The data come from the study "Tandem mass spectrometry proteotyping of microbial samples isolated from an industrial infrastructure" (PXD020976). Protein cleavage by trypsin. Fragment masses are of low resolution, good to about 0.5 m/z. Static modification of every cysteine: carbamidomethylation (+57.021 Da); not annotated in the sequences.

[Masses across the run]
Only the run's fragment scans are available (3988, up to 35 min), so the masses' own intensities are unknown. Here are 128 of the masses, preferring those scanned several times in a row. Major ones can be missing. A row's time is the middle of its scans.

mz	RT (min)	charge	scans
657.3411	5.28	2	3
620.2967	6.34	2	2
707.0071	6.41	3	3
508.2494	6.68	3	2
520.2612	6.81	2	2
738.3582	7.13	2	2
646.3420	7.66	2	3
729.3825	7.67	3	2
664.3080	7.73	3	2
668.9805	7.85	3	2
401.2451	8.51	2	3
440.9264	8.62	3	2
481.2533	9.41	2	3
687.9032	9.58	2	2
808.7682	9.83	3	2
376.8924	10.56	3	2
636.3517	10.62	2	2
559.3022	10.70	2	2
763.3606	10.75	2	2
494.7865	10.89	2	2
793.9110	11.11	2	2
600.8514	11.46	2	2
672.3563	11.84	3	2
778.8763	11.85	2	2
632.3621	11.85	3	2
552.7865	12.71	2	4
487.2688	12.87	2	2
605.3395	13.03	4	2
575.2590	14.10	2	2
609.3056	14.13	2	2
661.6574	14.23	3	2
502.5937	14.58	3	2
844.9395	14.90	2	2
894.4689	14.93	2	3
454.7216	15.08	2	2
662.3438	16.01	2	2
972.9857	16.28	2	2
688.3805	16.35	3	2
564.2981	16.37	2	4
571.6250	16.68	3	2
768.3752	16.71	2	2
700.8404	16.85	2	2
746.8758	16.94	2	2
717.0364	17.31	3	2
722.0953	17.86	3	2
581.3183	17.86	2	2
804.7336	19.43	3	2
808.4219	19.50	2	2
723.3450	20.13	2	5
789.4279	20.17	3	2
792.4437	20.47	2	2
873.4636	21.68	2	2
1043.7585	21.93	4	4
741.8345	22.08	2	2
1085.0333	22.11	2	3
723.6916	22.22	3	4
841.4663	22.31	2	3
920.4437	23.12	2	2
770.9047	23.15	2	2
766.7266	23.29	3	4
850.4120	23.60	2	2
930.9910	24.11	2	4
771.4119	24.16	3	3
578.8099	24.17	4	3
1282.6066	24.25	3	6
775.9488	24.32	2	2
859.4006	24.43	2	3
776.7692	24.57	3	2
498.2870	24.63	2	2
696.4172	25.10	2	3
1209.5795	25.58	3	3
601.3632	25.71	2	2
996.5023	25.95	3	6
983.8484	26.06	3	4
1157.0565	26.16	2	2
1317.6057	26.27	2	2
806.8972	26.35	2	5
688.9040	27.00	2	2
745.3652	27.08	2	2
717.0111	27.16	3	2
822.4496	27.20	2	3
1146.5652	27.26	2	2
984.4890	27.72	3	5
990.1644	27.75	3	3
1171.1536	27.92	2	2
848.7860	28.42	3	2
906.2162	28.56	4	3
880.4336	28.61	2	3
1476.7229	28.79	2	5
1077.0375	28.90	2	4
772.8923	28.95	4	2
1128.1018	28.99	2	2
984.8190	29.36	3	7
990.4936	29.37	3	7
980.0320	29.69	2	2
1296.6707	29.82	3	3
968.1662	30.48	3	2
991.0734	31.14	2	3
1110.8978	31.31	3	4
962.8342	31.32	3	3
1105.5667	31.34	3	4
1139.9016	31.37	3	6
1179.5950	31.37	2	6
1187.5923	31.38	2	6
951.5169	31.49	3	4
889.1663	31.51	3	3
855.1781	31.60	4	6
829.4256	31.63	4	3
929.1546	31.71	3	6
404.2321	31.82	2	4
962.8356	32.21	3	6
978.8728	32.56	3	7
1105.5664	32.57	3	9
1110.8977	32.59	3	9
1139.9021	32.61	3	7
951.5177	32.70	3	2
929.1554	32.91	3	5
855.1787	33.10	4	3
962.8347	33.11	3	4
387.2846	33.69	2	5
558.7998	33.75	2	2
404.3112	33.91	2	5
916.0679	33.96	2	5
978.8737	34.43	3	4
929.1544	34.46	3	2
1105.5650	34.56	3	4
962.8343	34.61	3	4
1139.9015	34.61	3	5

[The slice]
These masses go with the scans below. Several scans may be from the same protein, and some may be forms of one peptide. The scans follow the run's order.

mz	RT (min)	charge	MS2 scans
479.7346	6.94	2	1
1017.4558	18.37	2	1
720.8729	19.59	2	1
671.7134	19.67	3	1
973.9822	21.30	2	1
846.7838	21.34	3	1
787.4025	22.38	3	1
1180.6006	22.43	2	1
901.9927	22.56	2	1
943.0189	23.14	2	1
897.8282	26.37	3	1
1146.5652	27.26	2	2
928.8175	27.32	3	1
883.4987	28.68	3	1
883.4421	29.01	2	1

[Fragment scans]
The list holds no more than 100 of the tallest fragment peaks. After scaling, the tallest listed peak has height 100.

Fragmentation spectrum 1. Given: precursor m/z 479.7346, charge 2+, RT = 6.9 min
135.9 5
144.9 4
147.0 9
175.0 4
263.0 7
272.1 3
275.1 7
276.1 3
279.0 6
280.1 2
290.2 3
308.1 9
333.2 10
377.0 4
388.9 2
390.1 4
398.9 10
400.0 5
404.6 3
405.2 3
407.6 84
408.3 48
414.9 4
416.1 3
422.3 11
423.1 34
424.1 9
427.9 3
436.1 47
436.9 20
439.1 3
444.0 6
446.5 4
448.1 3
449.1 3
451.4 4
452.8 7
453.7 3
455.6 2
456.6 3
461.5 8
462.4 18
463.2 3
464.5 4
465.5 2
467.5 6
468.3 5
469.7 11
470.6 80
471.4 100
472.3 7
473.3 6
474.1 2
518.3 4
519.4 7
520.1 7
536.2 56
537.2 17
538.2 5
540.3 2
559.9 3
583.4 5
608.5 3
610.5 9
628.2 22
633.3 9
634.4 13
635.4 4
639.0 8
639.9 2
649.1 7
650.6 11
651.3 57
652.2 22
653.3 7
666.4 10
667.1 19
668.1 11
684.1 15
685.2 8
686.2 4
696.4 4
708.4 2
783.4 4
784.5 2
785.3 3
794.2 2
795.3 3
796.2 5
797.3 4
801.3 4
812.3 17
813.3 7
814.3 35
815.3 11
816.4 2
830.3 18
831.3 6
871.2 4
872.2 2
Ranked matches:
  SGYDNFKK, probability 99%
Labelled peaks:
* 407.6 = y6++
* 470.6 = precursor-H2O++
* 651.3 = y5
* 536.2 = y4
* 436.1 = y7++
* 814.3 = y6
* 423.1 = b4
* 652.2 = y5 M+1
* 667.1 = b6-NH3
* 812.3 = b7
* 684.1 = b6
* 422.3 = y3
* 815.3 = y6 M+1
* 147.0 = y1
* 308.1 = b3
* 424.1 = b4 M+1
* 685.2 = b6 M+1
* 520.1 = b5-NH3
* 813.3 = b7 M+1
* 275.1 = y2
* 144.9 = b2
* 795.3 = b7-NH3

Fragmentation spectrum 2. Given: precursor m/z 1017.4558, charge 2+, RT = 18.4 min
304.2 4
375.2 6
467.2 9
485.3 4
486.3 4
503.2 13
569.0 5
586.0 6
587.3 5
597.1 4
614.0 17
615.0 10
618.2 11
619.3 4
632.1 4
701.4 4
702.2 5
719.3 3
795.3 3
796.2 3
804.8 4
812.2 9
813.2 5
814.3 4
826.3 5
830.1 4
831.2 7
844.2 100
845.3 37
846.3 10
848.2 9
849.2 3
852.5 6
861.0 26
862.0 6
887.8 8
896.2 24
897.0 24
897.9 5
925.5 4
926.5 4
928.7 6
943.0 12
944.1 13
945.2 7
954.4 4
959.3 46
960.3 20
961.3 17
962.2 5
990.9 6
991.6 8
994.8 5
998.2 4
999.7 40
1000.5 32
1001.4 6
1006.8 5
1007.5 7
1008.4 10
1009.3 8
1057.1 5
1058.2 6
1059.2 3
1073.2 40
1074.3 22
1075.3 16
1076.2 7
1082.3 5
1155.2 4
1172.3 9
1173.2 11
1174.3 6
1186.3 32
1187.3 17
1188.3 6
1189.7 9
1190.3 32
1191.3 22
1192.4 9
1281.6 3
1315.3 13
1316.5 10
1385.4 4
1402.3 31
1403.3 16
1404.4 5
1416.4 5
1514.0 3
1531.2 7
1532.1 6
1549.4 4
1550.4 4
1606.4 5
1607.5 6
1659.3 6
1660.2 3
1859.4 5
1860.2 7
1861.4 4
Ranked matches:
  EIANGFSELNDPEDQAER, probability 99%
Labelled peaks:
* 844.2 = y7
* 959.3 = y8
* 1073.2 = y9
* 845.3 = y7 M+1
* 1186.3 = y10
* 1190.3 = b11
* 1402.3 = y12
* 861.0 = y15++
* 896.2 = y16++
* 1191.3 = b11 M+1
* 1074.3 = y9 M+1
* 960.3 = y8 M+1
* 614.0 = b6-H2O
* 1187.3 = y10 M+1
* 1403.3 = y12 M+1
* 1315.3 = y11
* 503.2 = y4
* 618.2 = y5
* 1173.2 = b11-NH3
* 1316.5 = y11 M+1
* 1008.4 = precursor-H2O++
* 1172.3 = b11-H2O
* 467.2 = b5-H2O
* 848.2 = b8
* 831.2 = b8-NH3
* 1174.3 = b11-NH3 M+1
* 1058.2 = b10-NH3
* 702.2 = b7-NH3
* 1416.4 = b13
* 1550.4 = y13 M+1
* 632.1 = b6
* 619.3 = y5 M+1
* 1385.4 = y12-NH3
* 830.1 = b8-H2O
* 1549.4 = y13
* 1059.2 = b10-NH3 M+1
* 719.3 = b7
* 849.2 = b8 M+1

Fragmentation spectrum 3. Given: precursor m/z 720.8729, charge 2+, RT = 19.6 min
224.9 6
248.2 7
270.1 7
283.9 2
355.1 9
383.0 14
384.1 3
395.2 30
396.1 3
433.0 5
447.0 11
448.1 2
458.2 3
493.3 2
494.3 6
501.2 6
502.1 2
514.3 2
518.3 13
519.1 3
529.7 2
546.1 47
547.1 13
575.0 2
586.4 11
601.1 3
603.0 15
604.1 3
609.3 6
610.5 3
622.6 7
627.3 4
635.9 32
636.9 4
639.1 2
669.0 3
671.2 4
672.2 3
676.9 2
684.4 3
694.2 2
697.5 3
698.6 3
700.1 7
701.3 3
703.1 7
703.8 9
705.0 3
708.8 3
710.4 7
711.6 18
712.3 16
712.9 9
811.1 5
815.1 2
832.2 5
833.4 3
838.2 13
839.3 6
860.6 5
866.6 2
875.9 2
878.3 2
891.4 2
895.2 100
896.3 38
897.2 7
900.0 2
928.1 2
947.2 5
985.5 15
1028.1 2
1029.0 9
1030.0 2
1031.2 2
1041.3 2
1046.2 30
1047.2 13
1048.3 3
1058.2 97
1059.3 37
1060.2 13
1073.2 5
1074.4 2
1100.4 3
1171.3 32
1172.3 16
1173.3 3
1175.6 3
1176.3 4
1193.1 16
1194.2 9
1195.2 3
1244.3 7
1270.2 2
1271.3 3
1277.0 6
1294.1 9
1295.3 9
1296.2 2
Ranked matches:
  VAVLYGNDDVFTK, probability 99%
Labelled peaks:
* 895.2 = y8
* 1058.2 = y9
* 546.1 = b5
* 896.3 = y8 M+1
* 1059.3 = y9 M+1
* 1171.3 = y10
* 635.9 = y11++
* 1046.2 = b10
* 395.2 = y3
* 711.6 = precursor-H2O++
* 1193.1 = b11
* 1172.3 = y10 M+1
* 603.0 = b6
* 383.0 = b4
* 518.3 = a5
* 547.1 = b5 M+1
* 1047.2 = b10 M+1
* 838.2 = y7
* 586.4 = y10++
* 355.1 = a4
* 1194.2 = b11 M+1
* 270.1 = b3
* 700.1 = b7-NH3
* 839.3 = y7 M+1
* 832.2 = b8
* 947.2 = b9
* 1176.3 = b11-NH3
* 384.1 = b4 M+1
* 396.1 = y3 M+1
* 604.1 = b6 M+1
* 1270.2 = y11
* 815.1 = b8-NH3
* 1041.3 = y9-NH3

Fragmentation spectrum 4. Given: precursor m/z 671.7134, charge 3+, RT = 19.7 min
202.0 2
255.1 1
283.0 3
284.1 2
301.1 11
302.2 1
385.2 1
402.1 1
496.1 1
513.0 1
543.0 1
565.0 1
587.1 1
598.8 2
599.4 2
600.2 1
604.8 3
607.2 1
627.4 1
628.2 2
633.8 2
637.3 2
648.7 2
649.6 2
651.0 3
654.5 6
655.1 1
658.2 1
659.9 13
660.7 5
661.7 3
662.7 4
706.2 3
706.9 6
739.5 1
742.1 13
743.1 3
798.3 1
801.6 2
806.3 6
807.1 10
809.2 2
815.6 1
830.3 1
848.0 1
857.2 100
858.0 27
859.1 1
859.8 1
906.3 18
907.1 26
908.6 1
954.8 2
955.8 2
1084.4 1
Ranked matches:
  NSVTEADVLPATIQTVVKK, probability 99%
Labelled peaks:
* 857.2 = y16++
* 906.3 = y17++
* 742.1 = y14++
* 301.1 = b3
* 706.9 = y13++
* 806.3 = y15++
* 604.8 = y17+++

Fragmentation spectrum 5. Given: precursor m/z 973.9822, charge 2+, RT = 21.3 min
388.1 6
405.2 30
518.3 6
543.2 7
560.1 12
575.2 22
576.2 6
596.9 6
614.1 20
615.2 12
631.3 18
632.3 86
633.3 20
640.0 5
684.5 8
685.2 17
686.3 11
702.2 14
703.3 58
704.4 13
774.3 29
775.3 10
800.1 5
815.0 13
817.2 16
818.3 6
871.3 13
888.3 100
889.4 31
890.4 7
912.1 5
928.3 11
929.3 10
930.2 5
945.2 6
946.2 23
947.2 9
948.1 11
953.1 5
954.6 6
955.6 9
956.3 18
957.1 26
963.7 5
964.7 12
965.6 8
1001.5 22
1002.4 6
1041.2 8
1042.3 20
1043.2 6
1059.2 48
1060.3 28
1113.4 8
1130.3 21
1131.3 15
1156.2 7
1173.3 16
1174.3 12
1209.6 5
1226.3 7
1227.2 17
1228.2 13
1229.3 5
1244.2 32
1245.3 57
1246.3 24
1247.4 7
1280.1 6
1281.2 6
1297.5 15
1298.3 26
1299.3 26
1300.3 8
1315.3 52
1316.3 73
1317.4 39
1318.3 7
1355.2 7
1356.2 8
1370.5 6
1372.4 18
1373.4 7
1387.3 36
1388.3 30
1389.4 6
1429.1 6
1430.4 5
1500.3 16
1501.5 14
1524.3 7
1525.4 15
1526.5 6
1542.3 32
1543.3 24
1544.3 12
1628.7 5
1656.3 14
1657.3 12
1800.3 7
Ranked matches:
  NGFQLAADEINAAGGINGSK, probability 99%
Labelled peaks:
* 888.3 = y10
* 632.3 = y7
* 1316.3 = y14
* 703.3 = y8
* 1245.3 = y13
* 1315.3 = b13
* 1059.2 = b10
* 1317.4 = y14 M+1
* 1387.3 = y15
* 1542.3 = b16
* 1244.2 = b12
* 889.4 = y10 M+1
* 405.2 = y4
* 1388.3 = y15 M+1
* 774.3 = y9
* 1060.3 = b10 M+1
* 1298.3 = b13-NH3 or y14-H2O
* 1246.3 = y13 M+1
* 1543.3 = b16 M+1
* 946.2 = b9
* 1001.5 = y11
* 575.2 = y6
* 1130.3 = y12
* 614.1 = b6-NH3 or y7-H2O
* 1042.3 = b10-NH3
* 633.3 = y7 M+1
* 1372.4 = b14
* 1227.2 = b12-NH3 or y13-H2O
* 817.2 = b8
* 1173.3 = b11
* 1500.3 = y16
* 1131.3 = y12 M+1
* 1297.5 = b13-H2O
* 1525.4 = b16-NH3
* 1501.5 = y16 M+1
* 702.2 = b7
* 704.4 = y8 M+1
* 815.0 = y17++
* 871.3 = y10-NH3
* 964.7 = precursor-H2O++
* 560.1 = b5
* 1174.3 = b11 M+1
* 928.3 = b9-H2O
* 775.3 = y9 M+1
* 947.2 = b9 M+1
* 1041.2 = b10-H2O
* 1113.4 = y12-NH3
* 1373.4 = b14 M+1
* 1226.3 = b12-H2O
* 1156.2 = b11-NH3
* 543.2 = b5-NH3
* 1002.4 = y11 M+1
* 518.3 = y5
* 1043.2 = b10-NH3 M+1
* 576.2 = y6 M+1
* 1370.5 = y15-NH3
* 1526.5 = b16-NH3 M+1
* 818.3 = b8 M+1
* 800.1 = b8-NH3

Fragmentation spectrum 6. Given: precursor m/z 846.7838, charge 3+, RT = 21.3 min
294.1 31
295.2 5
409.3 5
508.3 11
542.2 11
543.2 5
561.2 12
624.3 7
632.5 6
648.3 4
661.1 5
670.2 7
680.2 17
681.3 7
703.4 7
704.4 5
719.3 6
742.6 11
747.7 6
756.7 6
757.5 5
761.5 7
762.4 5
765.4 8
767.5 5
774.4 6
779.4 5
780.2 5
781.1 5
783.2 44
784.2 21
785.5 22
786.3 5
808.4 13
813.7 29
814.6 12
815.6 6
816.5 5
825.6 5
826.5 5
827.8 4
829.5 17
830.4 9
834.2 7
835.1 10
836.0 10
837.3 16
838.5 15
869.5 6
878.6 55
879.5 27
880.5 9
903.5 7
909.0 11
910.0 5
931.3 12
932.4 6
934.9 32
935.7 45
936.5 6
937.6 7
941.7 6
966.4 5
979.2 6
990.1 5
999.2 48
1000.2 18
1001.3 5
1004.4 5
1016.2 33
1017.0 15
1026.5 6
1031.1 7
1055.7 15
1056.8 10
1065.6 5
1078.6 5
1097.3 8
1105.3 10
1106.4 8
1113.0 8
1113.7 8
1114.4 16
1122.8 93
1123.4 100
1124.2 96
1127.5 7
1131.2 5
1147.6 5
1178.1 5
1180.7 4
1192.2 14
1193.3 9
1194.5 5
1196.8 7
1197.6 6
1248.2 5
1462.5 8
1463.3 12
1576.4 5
Ranked matches:
  ALEDLKIPVTTTETFAKGDVDFK, probability 99%
Labelled peaks:
* 1123.4 = b21++
* 878.6 = y16++
* 999.2 = y18++
* 783.2 = b7
* 1016.2 = b19++
* 934.9 = y17++
* 294.1 = y2
* 785.5 = y21+++
* 784.2 = b7 M+1
* 680.2 = y6
* 1114.4 = b21-H2O++ or b21-NH3++
* 1055.7 = y19++
* 808.4 = y7
* 542.2 = b5
* 508.3 = y4
* 742.6 = y20+++
* 1113.0 = y20++
* 765.4 = b7-H2O
* 681.3 = y6 M+1
* 1127.5 = y10
* 1026.5 = y9
* 1065.6 = b20++
* 543.2 = b5 M+1
* 409.3 = y3

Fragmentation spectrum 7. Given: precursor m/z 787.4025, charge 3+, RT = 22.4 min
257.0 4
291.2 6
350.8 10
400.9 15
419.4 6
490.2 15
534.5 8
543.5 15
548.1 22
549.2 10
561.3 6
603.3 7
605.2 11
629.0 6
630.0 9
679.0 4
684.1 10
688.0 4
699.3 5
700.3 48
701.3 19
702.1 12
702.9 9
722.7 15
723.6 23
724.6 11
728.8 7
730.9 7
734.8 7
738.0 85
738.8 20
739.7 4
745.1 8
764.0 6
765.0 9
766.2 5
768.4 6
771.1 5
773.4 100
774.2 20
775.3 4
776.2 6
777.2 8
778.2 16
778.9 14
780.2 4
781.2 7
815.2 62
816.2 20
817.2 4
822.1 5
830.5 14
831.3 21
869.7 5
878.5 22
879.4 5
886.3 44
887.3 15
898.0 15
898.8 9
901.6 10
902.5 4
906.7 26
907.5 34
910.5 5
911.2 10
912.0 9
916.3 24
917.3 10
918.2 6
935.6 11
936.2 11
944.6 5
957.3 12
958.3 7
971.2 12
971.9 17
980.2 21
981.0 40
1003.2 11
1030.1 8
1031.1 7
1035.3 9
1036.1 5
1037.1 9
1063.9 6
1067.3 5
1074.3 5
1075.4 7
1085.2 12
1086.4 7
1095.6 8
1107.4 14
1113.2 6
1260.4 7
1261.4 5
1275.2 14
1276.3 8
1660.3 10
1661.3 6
Ranked matches:
  VAMVFGPTLSNSAQAADPIAQGSK, probability 99%
Labelled peaks:
* 773.4 = b16++
* 738.0 = b15++
* 815.2 = y8
* 700.3 = y7
* 886.3 = y9
* 906.7 = y19++
* 916.3 = b9
* 548.1 = b5
* 878.5 = y18++
* 980.2 = y20++
* 831.3 = b17++
* 816.2 = y8 M+1
* 701.3 = y7 M+1
* 722.7 = y15++
* 898.0 = y19-H2O++
* 887.3 = y9 M+1
* 1107.4 = b23++
* 957.3 = y10
* 971.2 = b20++ or y20-H2O++
* 605.2 = b6
* 1003.2 = b10
* 936.2 = b19++
* 549.2 = b5 M+1
* 350.8 = y7++
* 917.3 = b9 M+1
* 684.1 = b7-H2O
* 1035.3 = b21++
* 1030.1 = y21++
* 1095.6 = y22++
* 728.8 = b15-H2O++
* 781.2 = precursor-H2O+++
* 958.3 = y10 M+1
* 1063.9 = b22++
* 1067.3 = y11-H2O

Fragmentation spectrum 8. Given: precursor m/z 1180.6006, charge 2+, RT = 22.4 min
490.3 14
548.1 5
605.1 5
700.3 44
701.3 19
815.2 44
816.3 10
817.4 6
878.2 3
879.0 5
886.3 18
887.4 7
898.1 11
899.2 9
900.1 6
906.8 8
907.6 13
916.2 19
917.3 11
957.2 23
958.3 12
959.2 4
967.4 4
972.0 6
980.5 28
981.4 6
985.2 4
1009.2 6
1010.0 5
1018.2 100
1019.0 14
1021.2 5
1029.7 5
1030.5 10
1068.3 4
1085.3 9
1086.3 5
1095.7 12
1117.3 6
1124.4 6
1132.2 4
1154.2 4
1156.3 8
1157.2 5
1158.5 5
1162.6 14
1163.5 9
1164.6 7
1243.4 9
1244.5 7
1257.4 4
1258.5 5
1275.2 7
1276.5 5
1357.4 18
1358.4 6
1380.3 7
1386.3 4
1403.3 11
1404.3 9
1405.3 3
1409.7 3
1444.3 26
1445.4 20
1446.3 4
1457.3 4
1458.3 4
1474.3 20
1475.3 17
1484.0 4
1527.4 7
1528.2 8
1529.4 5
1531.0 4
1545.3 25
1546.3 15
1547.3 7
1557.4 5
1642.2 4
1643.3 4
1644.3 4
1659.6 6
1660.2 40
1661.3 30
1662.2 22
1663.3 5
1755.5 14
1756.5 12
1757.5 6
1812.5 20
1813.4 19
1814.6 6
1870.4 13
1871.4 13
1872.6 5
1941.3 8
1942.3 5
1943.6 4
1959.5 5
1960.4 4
Same neutral mass as scan 7, at another charge and at about the same time. Shared peaks include scan 7's y8, y9, y10, y18++, y19++, y20++, y21++ and y22++.
Ranked matches:
  VAMVFGPTLSNSAQAADPIAQGSK, probability 99%
Labelled peaks:
* 700.3 = y7
* 815.2 = y8
* 980.5 = y20++
* 1444.3 = y15
* 1545.3 = b16
* 957.2 = y10
* 1445.4 = y15 M+1
* 1474.3 = b15
* 1812.5 = y19
* 1813.4 = y19 M+1
* 701.3 = y7 M+1
* 916.2 = b9
* 886.3 = y9
* 1357.4 = y14
* 1475.3 = b15 M+1
* 1546.3 = b16 M+1
* 1755.5 = y18
* 958.3 = y10 M+1
* 1756.5 = y18 M+1
* 1095.7 = y22++
* 898.1 = b9-H2O
* 917.3 = b9 M+1
* 1403.3 = b14
* 816.3 = y8 M+1
* 1243.4 = y13
* 1085.3 = y11
* 1404.3 = b14 M+1
* 1156.3 = y12
* 906.8 = y19++
* 1527.4 = b16-H2O
* 1244.5 = y13 M+1
* 887.4 = y9 M+1
* 1117.3 = b11
* 1358.4 = y14 M+1
* 1157.2 = y12 M+1
* 1029.7 = y21++
* 605.1 = b6
* 548.1 = b5
* 1086.3 = y11 M+1
* 1258.5 = b13-NH3
* 985.2 = b10-H2O
* 1386.3 = b14-NH3
* 1068.3 = y11-NH3
* 1257.4 = b13-H2O
* 878.2 = y18++

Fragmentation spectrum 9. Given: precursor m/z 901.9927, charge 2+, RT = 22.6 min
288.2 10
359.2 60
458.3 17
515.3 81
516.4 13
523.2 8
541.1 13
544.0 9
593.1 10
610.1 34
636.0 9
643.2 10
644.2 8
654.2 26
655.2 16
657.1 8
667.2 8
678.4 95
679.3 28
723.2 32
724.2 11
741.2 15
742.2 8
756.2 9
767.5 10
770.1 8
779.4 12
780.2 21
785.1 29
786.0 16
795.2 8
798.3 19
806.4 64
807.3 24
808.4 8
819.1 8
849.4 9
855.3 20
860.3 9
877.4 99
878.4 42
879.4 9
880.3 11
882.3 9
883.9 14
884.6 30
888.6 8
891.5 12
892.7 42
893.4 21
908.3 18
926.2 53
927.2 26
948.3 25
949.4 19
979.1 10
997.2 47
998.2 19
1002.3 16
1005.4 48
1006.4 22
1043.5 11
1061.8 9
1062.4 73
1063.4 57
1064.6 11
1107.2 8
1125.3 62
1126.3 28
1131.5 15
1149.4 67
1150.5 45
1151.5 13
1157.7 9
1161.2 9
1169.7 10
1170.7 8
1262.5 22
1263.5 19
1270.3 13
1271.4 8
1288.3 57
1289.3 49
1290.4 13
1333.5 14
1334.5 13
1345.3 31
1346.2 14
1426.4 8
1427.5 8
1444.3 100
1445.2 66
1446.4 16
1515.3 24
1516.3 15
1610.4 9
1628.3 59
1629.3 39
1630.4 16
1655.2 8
Ranked matches:
  IGVAEALSGGAAQYGVAIR, probability 99%
Labelled peaks:
* 877.4 = y8
* 678.4 = y6
* 515.3 = y5
* 1062.4 = y11
* 1149.4 = y12
* 806.4 = y7
* 1125.3 = b13
* 359.2 = y3
* 1288.3 = b14
* 1063.4 = y11 M+1
* 926.2 = b11
* 1289.3 = b14 M+1
* 1005.4 = y10
* 997.2 = b12
* 1150.5 = y12 M+1
* 878.4 = y8 M+1
* 892.7 = precursor-H2O++
* 723.2 = b8-H2O
* 1345.3 = b15
* 1126.3 = b13 M+1
* 679.3 = y6 M+1
* 654.2 = b7
* 927.2 = b11 M+1
* 948.3 = y9
* 807.3 = y7 M+1
* 1262.5 = y13
* 1006.4 = y10 M+1
* 780.2 = b9-H2O
* 855.3 = b10
* 798.3 = b9
* 949.4 = y9 M+1
* 1263.5 = y13 M+1
* 998.2 = b12 M+1
* 908.3 = b11-H2O
* 458.3 = y4
* 741.2 = b8
* 1131.5 = y12-H2O
* 1346.2 = b15 M+1
* 1333.5 = y14
* 541.1 = b6
* 516.4 = y5 M+1
* 1334.5 = y14 M+1
* 724.2 = b8-H2O M+1
* 767.5 = y16++
* 288.2 = y2
* 860.3 = y8-NH3
* 1426.4 = b16-H2O
* 667.2 = y14++
* 742.2 = b8 M+1
* 523.2 = b6-H2O
* 1427.5 = b16-H2O M+1
* 770.1 = a9

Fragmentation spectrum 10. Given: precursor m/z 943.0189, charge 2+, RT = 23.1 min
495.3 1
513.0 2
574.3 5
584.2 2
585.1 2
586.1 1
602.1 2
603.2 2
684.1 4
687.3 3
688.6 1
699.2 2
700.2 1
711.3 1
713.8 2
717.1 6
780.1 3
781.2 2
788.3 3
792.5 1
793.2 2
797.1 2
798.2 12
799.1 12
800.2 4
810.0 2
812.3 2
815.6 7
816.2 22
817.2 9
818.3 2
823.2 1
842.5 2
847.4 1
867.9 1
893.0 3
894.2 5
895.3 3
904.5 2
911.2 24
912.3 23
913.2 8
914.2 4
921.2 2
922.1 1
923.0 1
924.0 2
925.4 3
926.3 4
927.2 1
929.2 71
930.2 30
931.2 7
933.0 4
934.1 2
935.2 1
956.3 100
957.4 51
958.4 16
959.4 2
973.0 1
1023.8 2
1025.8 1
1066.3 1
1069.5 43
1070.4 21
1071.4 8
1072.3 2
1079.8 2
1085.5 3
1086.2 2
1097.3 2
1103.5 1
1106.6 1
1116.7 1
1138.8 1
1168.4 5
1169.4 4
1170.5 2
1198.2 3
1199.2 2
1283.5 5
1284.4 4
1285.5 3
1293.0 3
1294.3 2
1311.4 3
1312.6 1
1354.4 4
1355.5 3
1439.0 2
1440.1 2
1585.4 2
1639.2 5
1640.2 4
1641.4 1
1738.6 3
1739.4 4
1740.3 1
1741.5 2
Ranked matches:
  NSVTEADVLPATIQTVVK, probability 99%
Labelled peaks:
* 956.3 = y9
* 929.2 = b9
* 957.4 = y9 M+1
* 1069.5 = y10
* 930.2 = b9 M+1
* 911.2 = b9-H2O
* 816.2 = b8
* 1070.4 = y10 M+1
* 798.2 = b8-H2O
* 817.2 = b8 M+1
* 717.1 = b7
* 1168.4 = y11
* 574.3 = y5
* 1169.4 = y11 M+1
* 1739.4 = b17 M+1
* 1311.4 = b13
* 1198.2 = b12
* 788.3 = y7
* 1738.6 = b17
* 687.3 = y6
* 1199.2 = b12 M+1
* 1294.3 = b13-NH3
* 1312.6 = b13 M+1

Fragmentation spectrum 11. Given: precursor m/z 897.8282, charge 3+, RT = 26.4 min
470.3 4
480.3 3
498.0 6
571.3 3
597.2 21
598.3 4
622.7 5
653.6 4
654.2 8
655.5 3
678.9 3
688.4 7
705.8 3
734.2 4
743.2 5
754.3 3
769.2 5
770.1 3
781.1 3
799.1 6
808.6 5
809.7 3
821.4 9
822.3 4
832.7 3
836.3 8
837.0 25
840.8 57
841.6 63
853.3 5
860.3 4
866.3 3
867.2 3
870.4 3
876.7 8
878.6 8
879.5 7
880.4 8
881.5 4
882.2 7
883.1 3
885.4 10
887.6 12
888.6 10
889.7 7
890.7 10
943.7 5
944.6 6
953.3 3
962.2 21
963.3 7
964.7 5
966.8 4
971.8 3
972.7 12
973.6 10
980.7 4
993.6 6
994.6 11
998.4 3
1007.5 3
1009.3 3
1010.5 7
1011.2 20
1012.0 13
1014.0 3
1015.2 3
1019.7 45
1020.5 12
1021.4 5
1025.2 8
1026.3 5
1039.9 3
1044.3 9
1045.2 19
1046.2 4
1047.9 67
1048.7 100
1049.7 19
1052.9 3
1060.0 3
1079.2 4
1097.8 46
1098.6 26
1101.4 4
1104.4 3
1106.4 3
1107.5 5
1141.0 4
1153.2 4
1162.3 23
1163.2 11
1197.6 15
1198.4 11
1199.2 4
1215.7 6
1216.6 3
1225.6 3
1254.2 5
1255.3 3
Ranked matches:
  AILAEVGDEIPVQLGGGIRDLGTIER, probability 99%
Labelled peaks:
* 1047.9 = y20++
* 840.8 = y16++
* 1097.8 = y21++
* 1019.7 = y19++
* 1162.3 = y22++
* 962.2 = y18++
* 597.2 = b6
* 1197.6 = y23++
* 688.4 = y6
* 598.3 = b6 M+1

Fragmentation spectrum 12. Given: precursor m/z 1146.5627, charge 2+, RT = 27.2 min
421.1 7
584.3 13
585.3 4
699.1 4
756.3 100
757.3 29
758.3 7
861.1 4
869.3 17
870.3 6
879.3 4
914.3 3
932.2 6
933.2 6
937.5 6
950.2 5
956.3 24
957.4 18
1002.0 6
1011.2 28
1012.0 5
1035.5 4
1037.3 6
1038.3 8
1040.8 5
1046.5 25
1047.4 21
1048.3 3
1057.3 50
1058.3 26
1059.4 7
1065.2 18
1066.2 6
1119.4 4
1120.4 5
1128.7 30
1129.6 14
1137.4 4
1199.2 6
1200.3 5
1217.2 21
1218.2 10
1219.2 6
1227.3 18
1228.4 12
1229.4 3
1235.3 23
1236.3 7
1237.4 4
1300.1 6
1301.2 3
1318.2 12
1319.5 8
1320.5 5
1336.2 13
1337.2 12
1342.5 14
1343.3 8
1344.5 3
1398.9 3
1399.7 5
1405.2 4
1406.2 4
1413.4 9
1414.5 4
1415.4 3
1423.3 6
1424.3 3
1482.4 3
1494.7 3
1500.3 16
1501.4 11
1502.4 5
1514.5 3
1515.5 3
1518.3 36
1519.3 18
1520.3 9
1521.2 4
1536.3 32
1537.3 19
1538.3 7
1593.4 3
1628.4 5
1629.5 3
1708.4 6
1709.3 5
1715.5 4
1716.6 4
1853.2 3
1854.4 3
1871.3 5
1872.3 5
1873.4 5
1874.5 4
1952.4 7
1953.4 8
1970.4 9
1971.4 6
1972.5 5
Ranked matches:
  TVAFGTSNTADGITSIGDYVFR, probability 99%
Labelled peaks:
* 756.3 = y6
* 1057.3 = y9
* 1536.3 = b16
* 757.3 = y6 M+1
* 1011.2 = y19++
* 1058.3 = y9 M+1
* 1046.5 = y20++
* 956.3 = y8
* 1235.3 = b13
* 1217.2 = b13-H2O
* 1537.3 = b16 M+1
* 957.4 = y8 M+1
* 1227.3 = y11
* 1065.2 = b11
* 869.3 = y7
* 1342.5 = y12
* 584.3 = y4
* 1318.2 = b14-H2O
* 1228.4 = y11 M+1
* 1218.2 = b13-H2O M+1
* 1413.4 = y13
* 1319.5 = b14-NH3
* 1343.3 = y12 M+1
* 1236.3 = b13 M+1
* 421.1 = y3
* 1423.3 = b15
* 932.2 = b10-H2O
* 870.3 = y7 M+1
* 1066.2 = b11 M+1
* 1708.4 = b18
* 1320.5 = b14-NH3 M+1
* 950.2 = b10
* 1709.3 = b18 M+1
* 699.1 = y5
* 861.1 = b9-H2O
* 1716.6 = y16 M+1
* 1715.5 = y16
* 879.3 = b9
* 1414.5 = y13 M+1
* 585.3 = y4 M+1
* 1137.4 = precursor-H2O++
* 1515.5 = y14 M+1
* 1424.3 = b15 M+1
* 1593.4 = b17
* 1514.5 = y14

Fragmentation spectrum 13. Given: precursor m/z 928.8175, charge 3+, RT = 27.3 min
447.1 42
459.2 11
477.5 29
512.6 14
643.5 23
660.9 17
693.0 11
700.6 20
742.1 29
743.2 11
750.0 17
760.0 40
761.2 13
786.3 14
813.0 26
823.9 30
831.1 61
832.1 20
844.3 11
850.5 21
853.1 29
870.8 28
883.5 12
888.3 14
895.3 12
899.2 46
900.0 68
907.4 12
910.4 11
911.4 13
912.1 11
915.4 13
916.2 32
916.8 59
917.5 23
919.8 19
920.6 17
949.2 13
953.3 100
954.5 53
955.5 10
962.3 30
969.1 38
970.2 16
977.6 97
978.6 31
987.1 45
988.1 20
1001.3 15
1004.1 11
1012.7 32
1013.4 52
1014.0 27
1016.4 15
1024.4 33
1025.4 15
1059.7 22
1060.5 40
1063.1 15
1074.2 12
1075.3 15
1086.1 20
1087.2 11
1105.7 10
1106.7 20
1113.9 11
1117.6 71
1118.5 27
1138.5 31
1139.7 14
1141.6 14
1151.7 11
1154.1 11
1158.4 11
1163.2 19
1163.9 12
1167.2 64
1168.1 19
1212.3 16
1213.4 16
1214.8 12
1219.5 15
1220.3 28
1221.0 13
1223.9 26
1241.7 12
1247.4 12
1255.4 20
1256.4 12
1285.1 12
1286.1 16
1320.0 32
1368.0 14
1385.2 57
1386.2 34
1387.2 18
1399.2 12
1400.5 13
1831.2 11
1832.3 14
Ranked matches:
  AACAEASVAGVVEAVNFNAPAQVVIAGAK, probability 99%
Labelled peaks:
* 953.3 = y10
* 977.6 = y20++
* 831.1 = b9
* 916.8 = b19++
* 1013.4 = y21++
* 899.2 = y18++
* 987.1 = b11
* 760.0 = b8
* 1024.4 = y11
* 1320.0 = b28++
* 1138.5 = y12
* 823.9 = b17++
* 742.1 = b8-H2O
* 1220.3 = b25++
* 813.0 = b9-H2O
* 643.5 = b14++ or y13++
* 700.6 = y14++
* 1255.4 = b26++
* 1086.1 = b12
* 832.1 = b9 M+1
* 988.1 = b11 M+1
* 1163.2 = b24++
* 660.9 = b7
* 750.0 = y15++ or b16++
* 1025.4 = y11 M+1
* 512.6 = y11++
* 888.3 = b10
* 1141.6 = y24++
* 1139.7 = y12 M+1
* 949.2 = y19++
* 761.2 = b8 M+1
* 1241.7 = y26++
* 907.4 = b19-H2O++
* 1113.9 = b23++
* 743.2 = b8-H2O M+1
* 693.0 = b15++
* 1087.2 = b12 M+1
* 459.2 = y5

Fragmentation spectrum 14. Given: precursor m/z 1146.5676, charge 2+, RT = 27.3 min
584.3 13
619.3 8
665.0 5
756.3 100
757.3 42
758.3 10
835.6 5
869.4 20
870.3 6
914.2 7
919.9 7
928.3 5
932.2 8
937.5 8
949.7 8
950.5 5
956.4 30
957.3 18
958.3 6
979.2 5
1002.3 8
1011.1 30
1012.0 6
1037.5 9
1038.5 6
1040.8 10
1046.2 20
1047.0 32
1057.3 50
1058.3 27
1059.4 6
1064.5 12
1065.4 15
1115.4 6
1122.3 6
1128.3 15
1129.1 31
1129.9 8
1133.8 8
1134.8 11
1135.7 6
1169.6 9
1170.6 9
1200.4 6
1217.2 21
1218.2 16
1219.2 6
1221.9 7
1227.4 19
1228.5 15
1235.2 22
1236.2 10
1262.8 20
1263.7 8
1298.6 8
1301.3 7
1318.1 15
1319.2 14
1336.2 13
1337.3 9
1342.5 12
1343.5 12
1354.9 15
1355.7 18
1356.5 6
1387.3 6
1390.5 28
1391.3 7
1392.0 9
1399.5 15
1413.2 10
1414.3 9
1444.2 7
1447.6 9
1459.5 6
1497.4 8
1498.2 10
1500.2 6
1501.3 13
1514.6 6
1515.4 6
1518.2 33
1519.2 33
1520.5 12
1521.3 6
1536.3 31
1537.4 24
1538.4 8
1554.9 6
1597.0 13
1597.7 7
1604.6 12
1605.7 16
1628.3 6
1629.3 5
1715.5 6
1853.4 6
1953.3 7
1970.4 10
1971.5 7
The same precursor as scan 12 and at about the same time. Shared peaks include scan 12's y7, y8, y9, y11, y12, y14, y16 and y19++.
Ranked matches:
  TVAFGTSNTADGITSIGDYVFR, probability 90%
Labelled peaks:
* 756.3 = y6
* 1057.3 = y9
* 757.3 = y6 M+1
* 956.4 = y8
* 1011.1 = y19++
* 1058.3 = y9 M+1
* 869.4 = y7
* 1227.4 = y11
* 957.3 = y8 M+1
* 1065.4 = b11
* 1228.5 = y11 M+1
* 584.3 = y4
* 1342.5 = y12
* 1343.5 = y12 M+1
* 937.5 = y18++
* 932.2 = b10-H2O
* 1514.6 = y14
* 1715.5 = y16
* 870.3 = y7 M+1
* 1515.4 = y14 M+1
* 1122.3 = b12

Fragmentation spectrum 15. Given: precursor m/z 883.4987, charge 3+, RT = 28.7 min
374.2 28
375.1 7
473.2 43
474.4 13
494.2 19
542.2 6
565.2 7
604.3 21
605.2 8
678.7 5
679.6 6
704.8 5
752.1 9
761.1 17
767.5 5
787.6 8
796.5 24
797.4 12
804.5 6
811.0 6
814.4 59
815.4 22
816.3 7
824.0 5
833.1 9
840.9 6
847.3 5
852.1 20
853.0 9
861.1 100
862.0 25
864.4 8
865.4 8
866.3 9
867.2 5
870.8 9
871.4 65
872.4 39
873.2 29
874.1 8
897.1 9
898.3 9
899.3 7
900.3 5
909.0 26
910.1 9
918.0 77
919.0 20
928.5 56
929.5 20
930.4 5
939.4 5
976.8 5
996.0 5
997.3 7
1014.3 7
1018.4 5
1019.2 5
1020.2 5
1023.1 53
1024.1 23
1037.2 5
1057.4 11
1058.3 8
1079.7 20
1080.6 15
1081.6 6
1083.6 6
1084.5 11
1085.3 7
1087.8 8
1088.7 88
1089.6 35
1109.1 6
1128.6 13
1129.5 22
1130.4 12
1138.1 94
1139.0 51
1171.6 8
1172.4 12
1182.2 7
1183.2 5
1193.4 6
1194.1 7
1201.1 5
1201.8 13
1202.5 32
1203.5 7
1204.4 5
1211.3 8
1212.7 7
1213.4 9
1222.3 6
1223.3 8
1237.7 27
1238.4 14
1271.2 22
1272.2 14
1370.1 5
Ranked matches:
  IKATNPDAIVLSALIAEGGPIMVQAR, probability 99%
Labelled peaks:
* 861.1 = b17++
* 1138.1 = b23++
* 1088.7 = b22++
* 918.0 = b19++
* 871.4 = y8
* 814.4 = y7
* 928.5 = y9
* 1023.1 = b21++
* 473.2 = y4
* 872.4 = y8 M+1
* 1202.5 = b24++
* 374.2 = y3
* 1237.7 = b25++
* 909.0 = b19-H2O++
* 796.5 = b16++ or y7-H2O
* 815.4 = y7 M+1
* 604.3 = y5
* 929.5 = y9 M+1
* 852.1 = b17-H2O++
* 1079.7 = b22-H2O++
* 761.1 = b15++
* 474.4 = y4 M+1
* 1128.6 = y11
* 1057.4 = y10
* 752.1 = b15-H2O++
* 605.2 = y5 M+1
* 1058.3 = y10 M+1
* 375.1 = y3 M+1

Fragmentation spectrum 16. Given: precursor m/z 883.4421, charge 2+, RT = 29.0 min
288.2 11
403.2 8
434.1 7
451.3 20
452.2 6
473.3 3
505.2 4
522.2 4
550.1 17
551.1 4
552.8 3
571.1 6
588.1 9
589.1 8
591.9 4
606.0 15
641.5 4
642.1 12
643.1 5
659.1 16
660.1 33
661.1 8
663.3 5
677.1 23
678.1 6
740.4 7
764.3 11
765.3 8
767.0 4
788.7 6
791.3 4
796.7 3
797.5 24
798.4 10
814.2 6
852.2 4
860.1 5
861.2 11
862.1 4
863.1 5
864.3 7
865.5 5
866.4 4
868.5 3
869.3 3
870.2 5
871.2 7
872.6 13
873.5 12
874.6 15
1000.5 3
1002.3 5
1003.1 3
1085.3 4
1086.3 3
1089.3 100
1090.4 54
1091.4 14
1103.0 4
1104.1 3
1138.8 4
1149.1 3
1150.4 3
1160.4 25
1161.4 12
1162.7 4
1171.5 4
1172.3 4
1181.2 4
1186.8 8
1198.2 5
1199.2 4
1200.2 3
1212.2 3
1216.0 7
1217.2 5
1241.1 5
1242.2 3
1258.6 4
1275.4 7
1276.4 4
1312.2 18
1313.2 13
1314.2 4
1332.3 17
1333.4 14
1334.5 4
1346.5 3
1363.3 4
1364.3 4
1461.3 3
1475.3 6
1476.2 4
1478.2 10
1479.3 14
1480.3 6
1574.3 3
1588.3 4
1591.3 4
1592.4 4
Ranked matches:
  TANFGDAPIDTIFDLR, probability 99%
Labelled peaks:
* 1089.3 = y9
* 1090.4 = y9 M+1
* 660.1 = b7-NH3
* 1160.4 = y10
* 797.5 = y14++
* 677.1 = b7
* 550.1 = y4
* 1332.3 = y12
* 659.1 = b7-H2O
* 606.0 = b6
* 874.6 = precursor-H2O++
* 1333.4 = y12 M+1
* 1161.4 = y10 M+1
* 764.3 = y6
* 861.2 = y7-H2O
* 288.2 = y2
* 1478.2 = b14
* 588.1 = b6-H2O
* 661.1 = b7-NH3 M+1
* 403.2 = y3
* 1275.4 = y11
* 434.1 = b4
* 678.1 = b7 M+1
* 663.3 = y5
* 1002.3 = b10
* 870.2 = b9-NH3
* 1363.3 = b13
* 1085.3 = b11-H2O
* 1276.4 = y11 M+1
* 1364.3 = b13 M+1
* 551.1 = y4 M+1
* 1003.1 = b10 M+1
* 869.3 = b9-H2O
* 1346.5 = b13-NH3

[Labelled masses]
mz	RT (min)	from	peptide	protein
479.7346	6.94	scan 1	SGYDNFKK	Leucine-, isoleucine-, valine-, threonine-, and alanine-binding protein (A0ABM9IHG9)
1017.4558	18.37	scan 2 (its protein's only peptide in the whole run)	EIANGFSELNDPEDQAER	lysS (rests on one peptide)
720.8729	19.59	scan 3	VAVLYGNDDVFTK	Leucine-, isoleucine-, valine-, threonine-, and alanine-binding protein (A0ABM9IHG9)
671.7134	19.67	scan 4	NSVTEADVLPATIQTVVKK	Leucine-, isoleucine-, valine-, threonine-, and alanine-binding protein (A0ABM9IHG9)
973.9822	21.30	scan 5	NGFQLAADEINAAGGINGSK	Leucine-, isoleucine-, valine-, threonine-, and alanine-binding protein (A0ABM9IHG9)
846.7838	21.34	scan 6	ALEDLKIPVTTTETFAKGDVDFK	Leucine-, isoleucine-, valine-, threonine-, and alanine-binding protein (A0ABM9IHG9)
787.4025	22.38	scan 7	VAMVFGPTLSNSAQAADPIAQGSK	Leucine-, isoleucine-, valine-, threonine-, and alanine-binding protein (A0ABM9IHG9)
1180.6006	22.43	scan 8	VAMVFGPTLSNSAQAADPIAQGSK	Leucine-, isoleucine-, valine-, threonine-, and alanine-binding protein (A0ABM9IHG9)
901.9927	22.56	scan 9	IGVAEALSGGAAQYGVAIR	Leucine-, isoleucine-, valine-, threonine-, and alanine-binding protein (A0ABM9IHG9)
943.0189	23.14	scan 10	NSVTEADVLPATIQTVVK	Leucine-, isoleucine-, valine-, threonine-, and alanine-binding protein (A0ABM9IHG9)
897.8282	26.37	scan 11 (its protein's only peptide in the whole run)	AILAEVGDEIPVQLGGGIRDLGTIER	hisA (rests on one peptide)
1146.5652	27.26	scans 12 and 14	TVAFGTSNTADGITSIGDYVFR	Leucine-, isoleucine-, valine-, threonine-, and alanine-binding protein (A0ABM9IHG9)
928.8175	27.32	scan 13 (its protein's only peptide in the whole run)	AACAEASVAGVVEAVNFNAPAQVVIAGAK	fabD (rests on one peptide)
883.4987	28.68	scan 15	IKATNPDAIVLSALIAEGGPIMVQAR	Leucine-, isoleucine-, valine-, threonine-, and alanine-binding protein (A0ABM9IHG9)
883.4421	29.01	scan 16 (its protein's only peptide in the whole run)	TANFGDAPIDTIFDLR	Cobalamin biosynthesis protein CobW (A0A2N4TV01) (rests on one peptide)

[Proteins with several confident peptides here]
- Scans 1, 3, 4, 5, 6, 7, 8, 9, 10, 12, 14 and 15: 10 peptides of Leucine-, isoleucine-, valine-, threonine-, and alanine-binding protein (braC_2, A0ABM9IHG9, Ralstonia pickettii). These scans cover residues 32-70, 98-162, 168-211 and 217-242 of its 386 residues.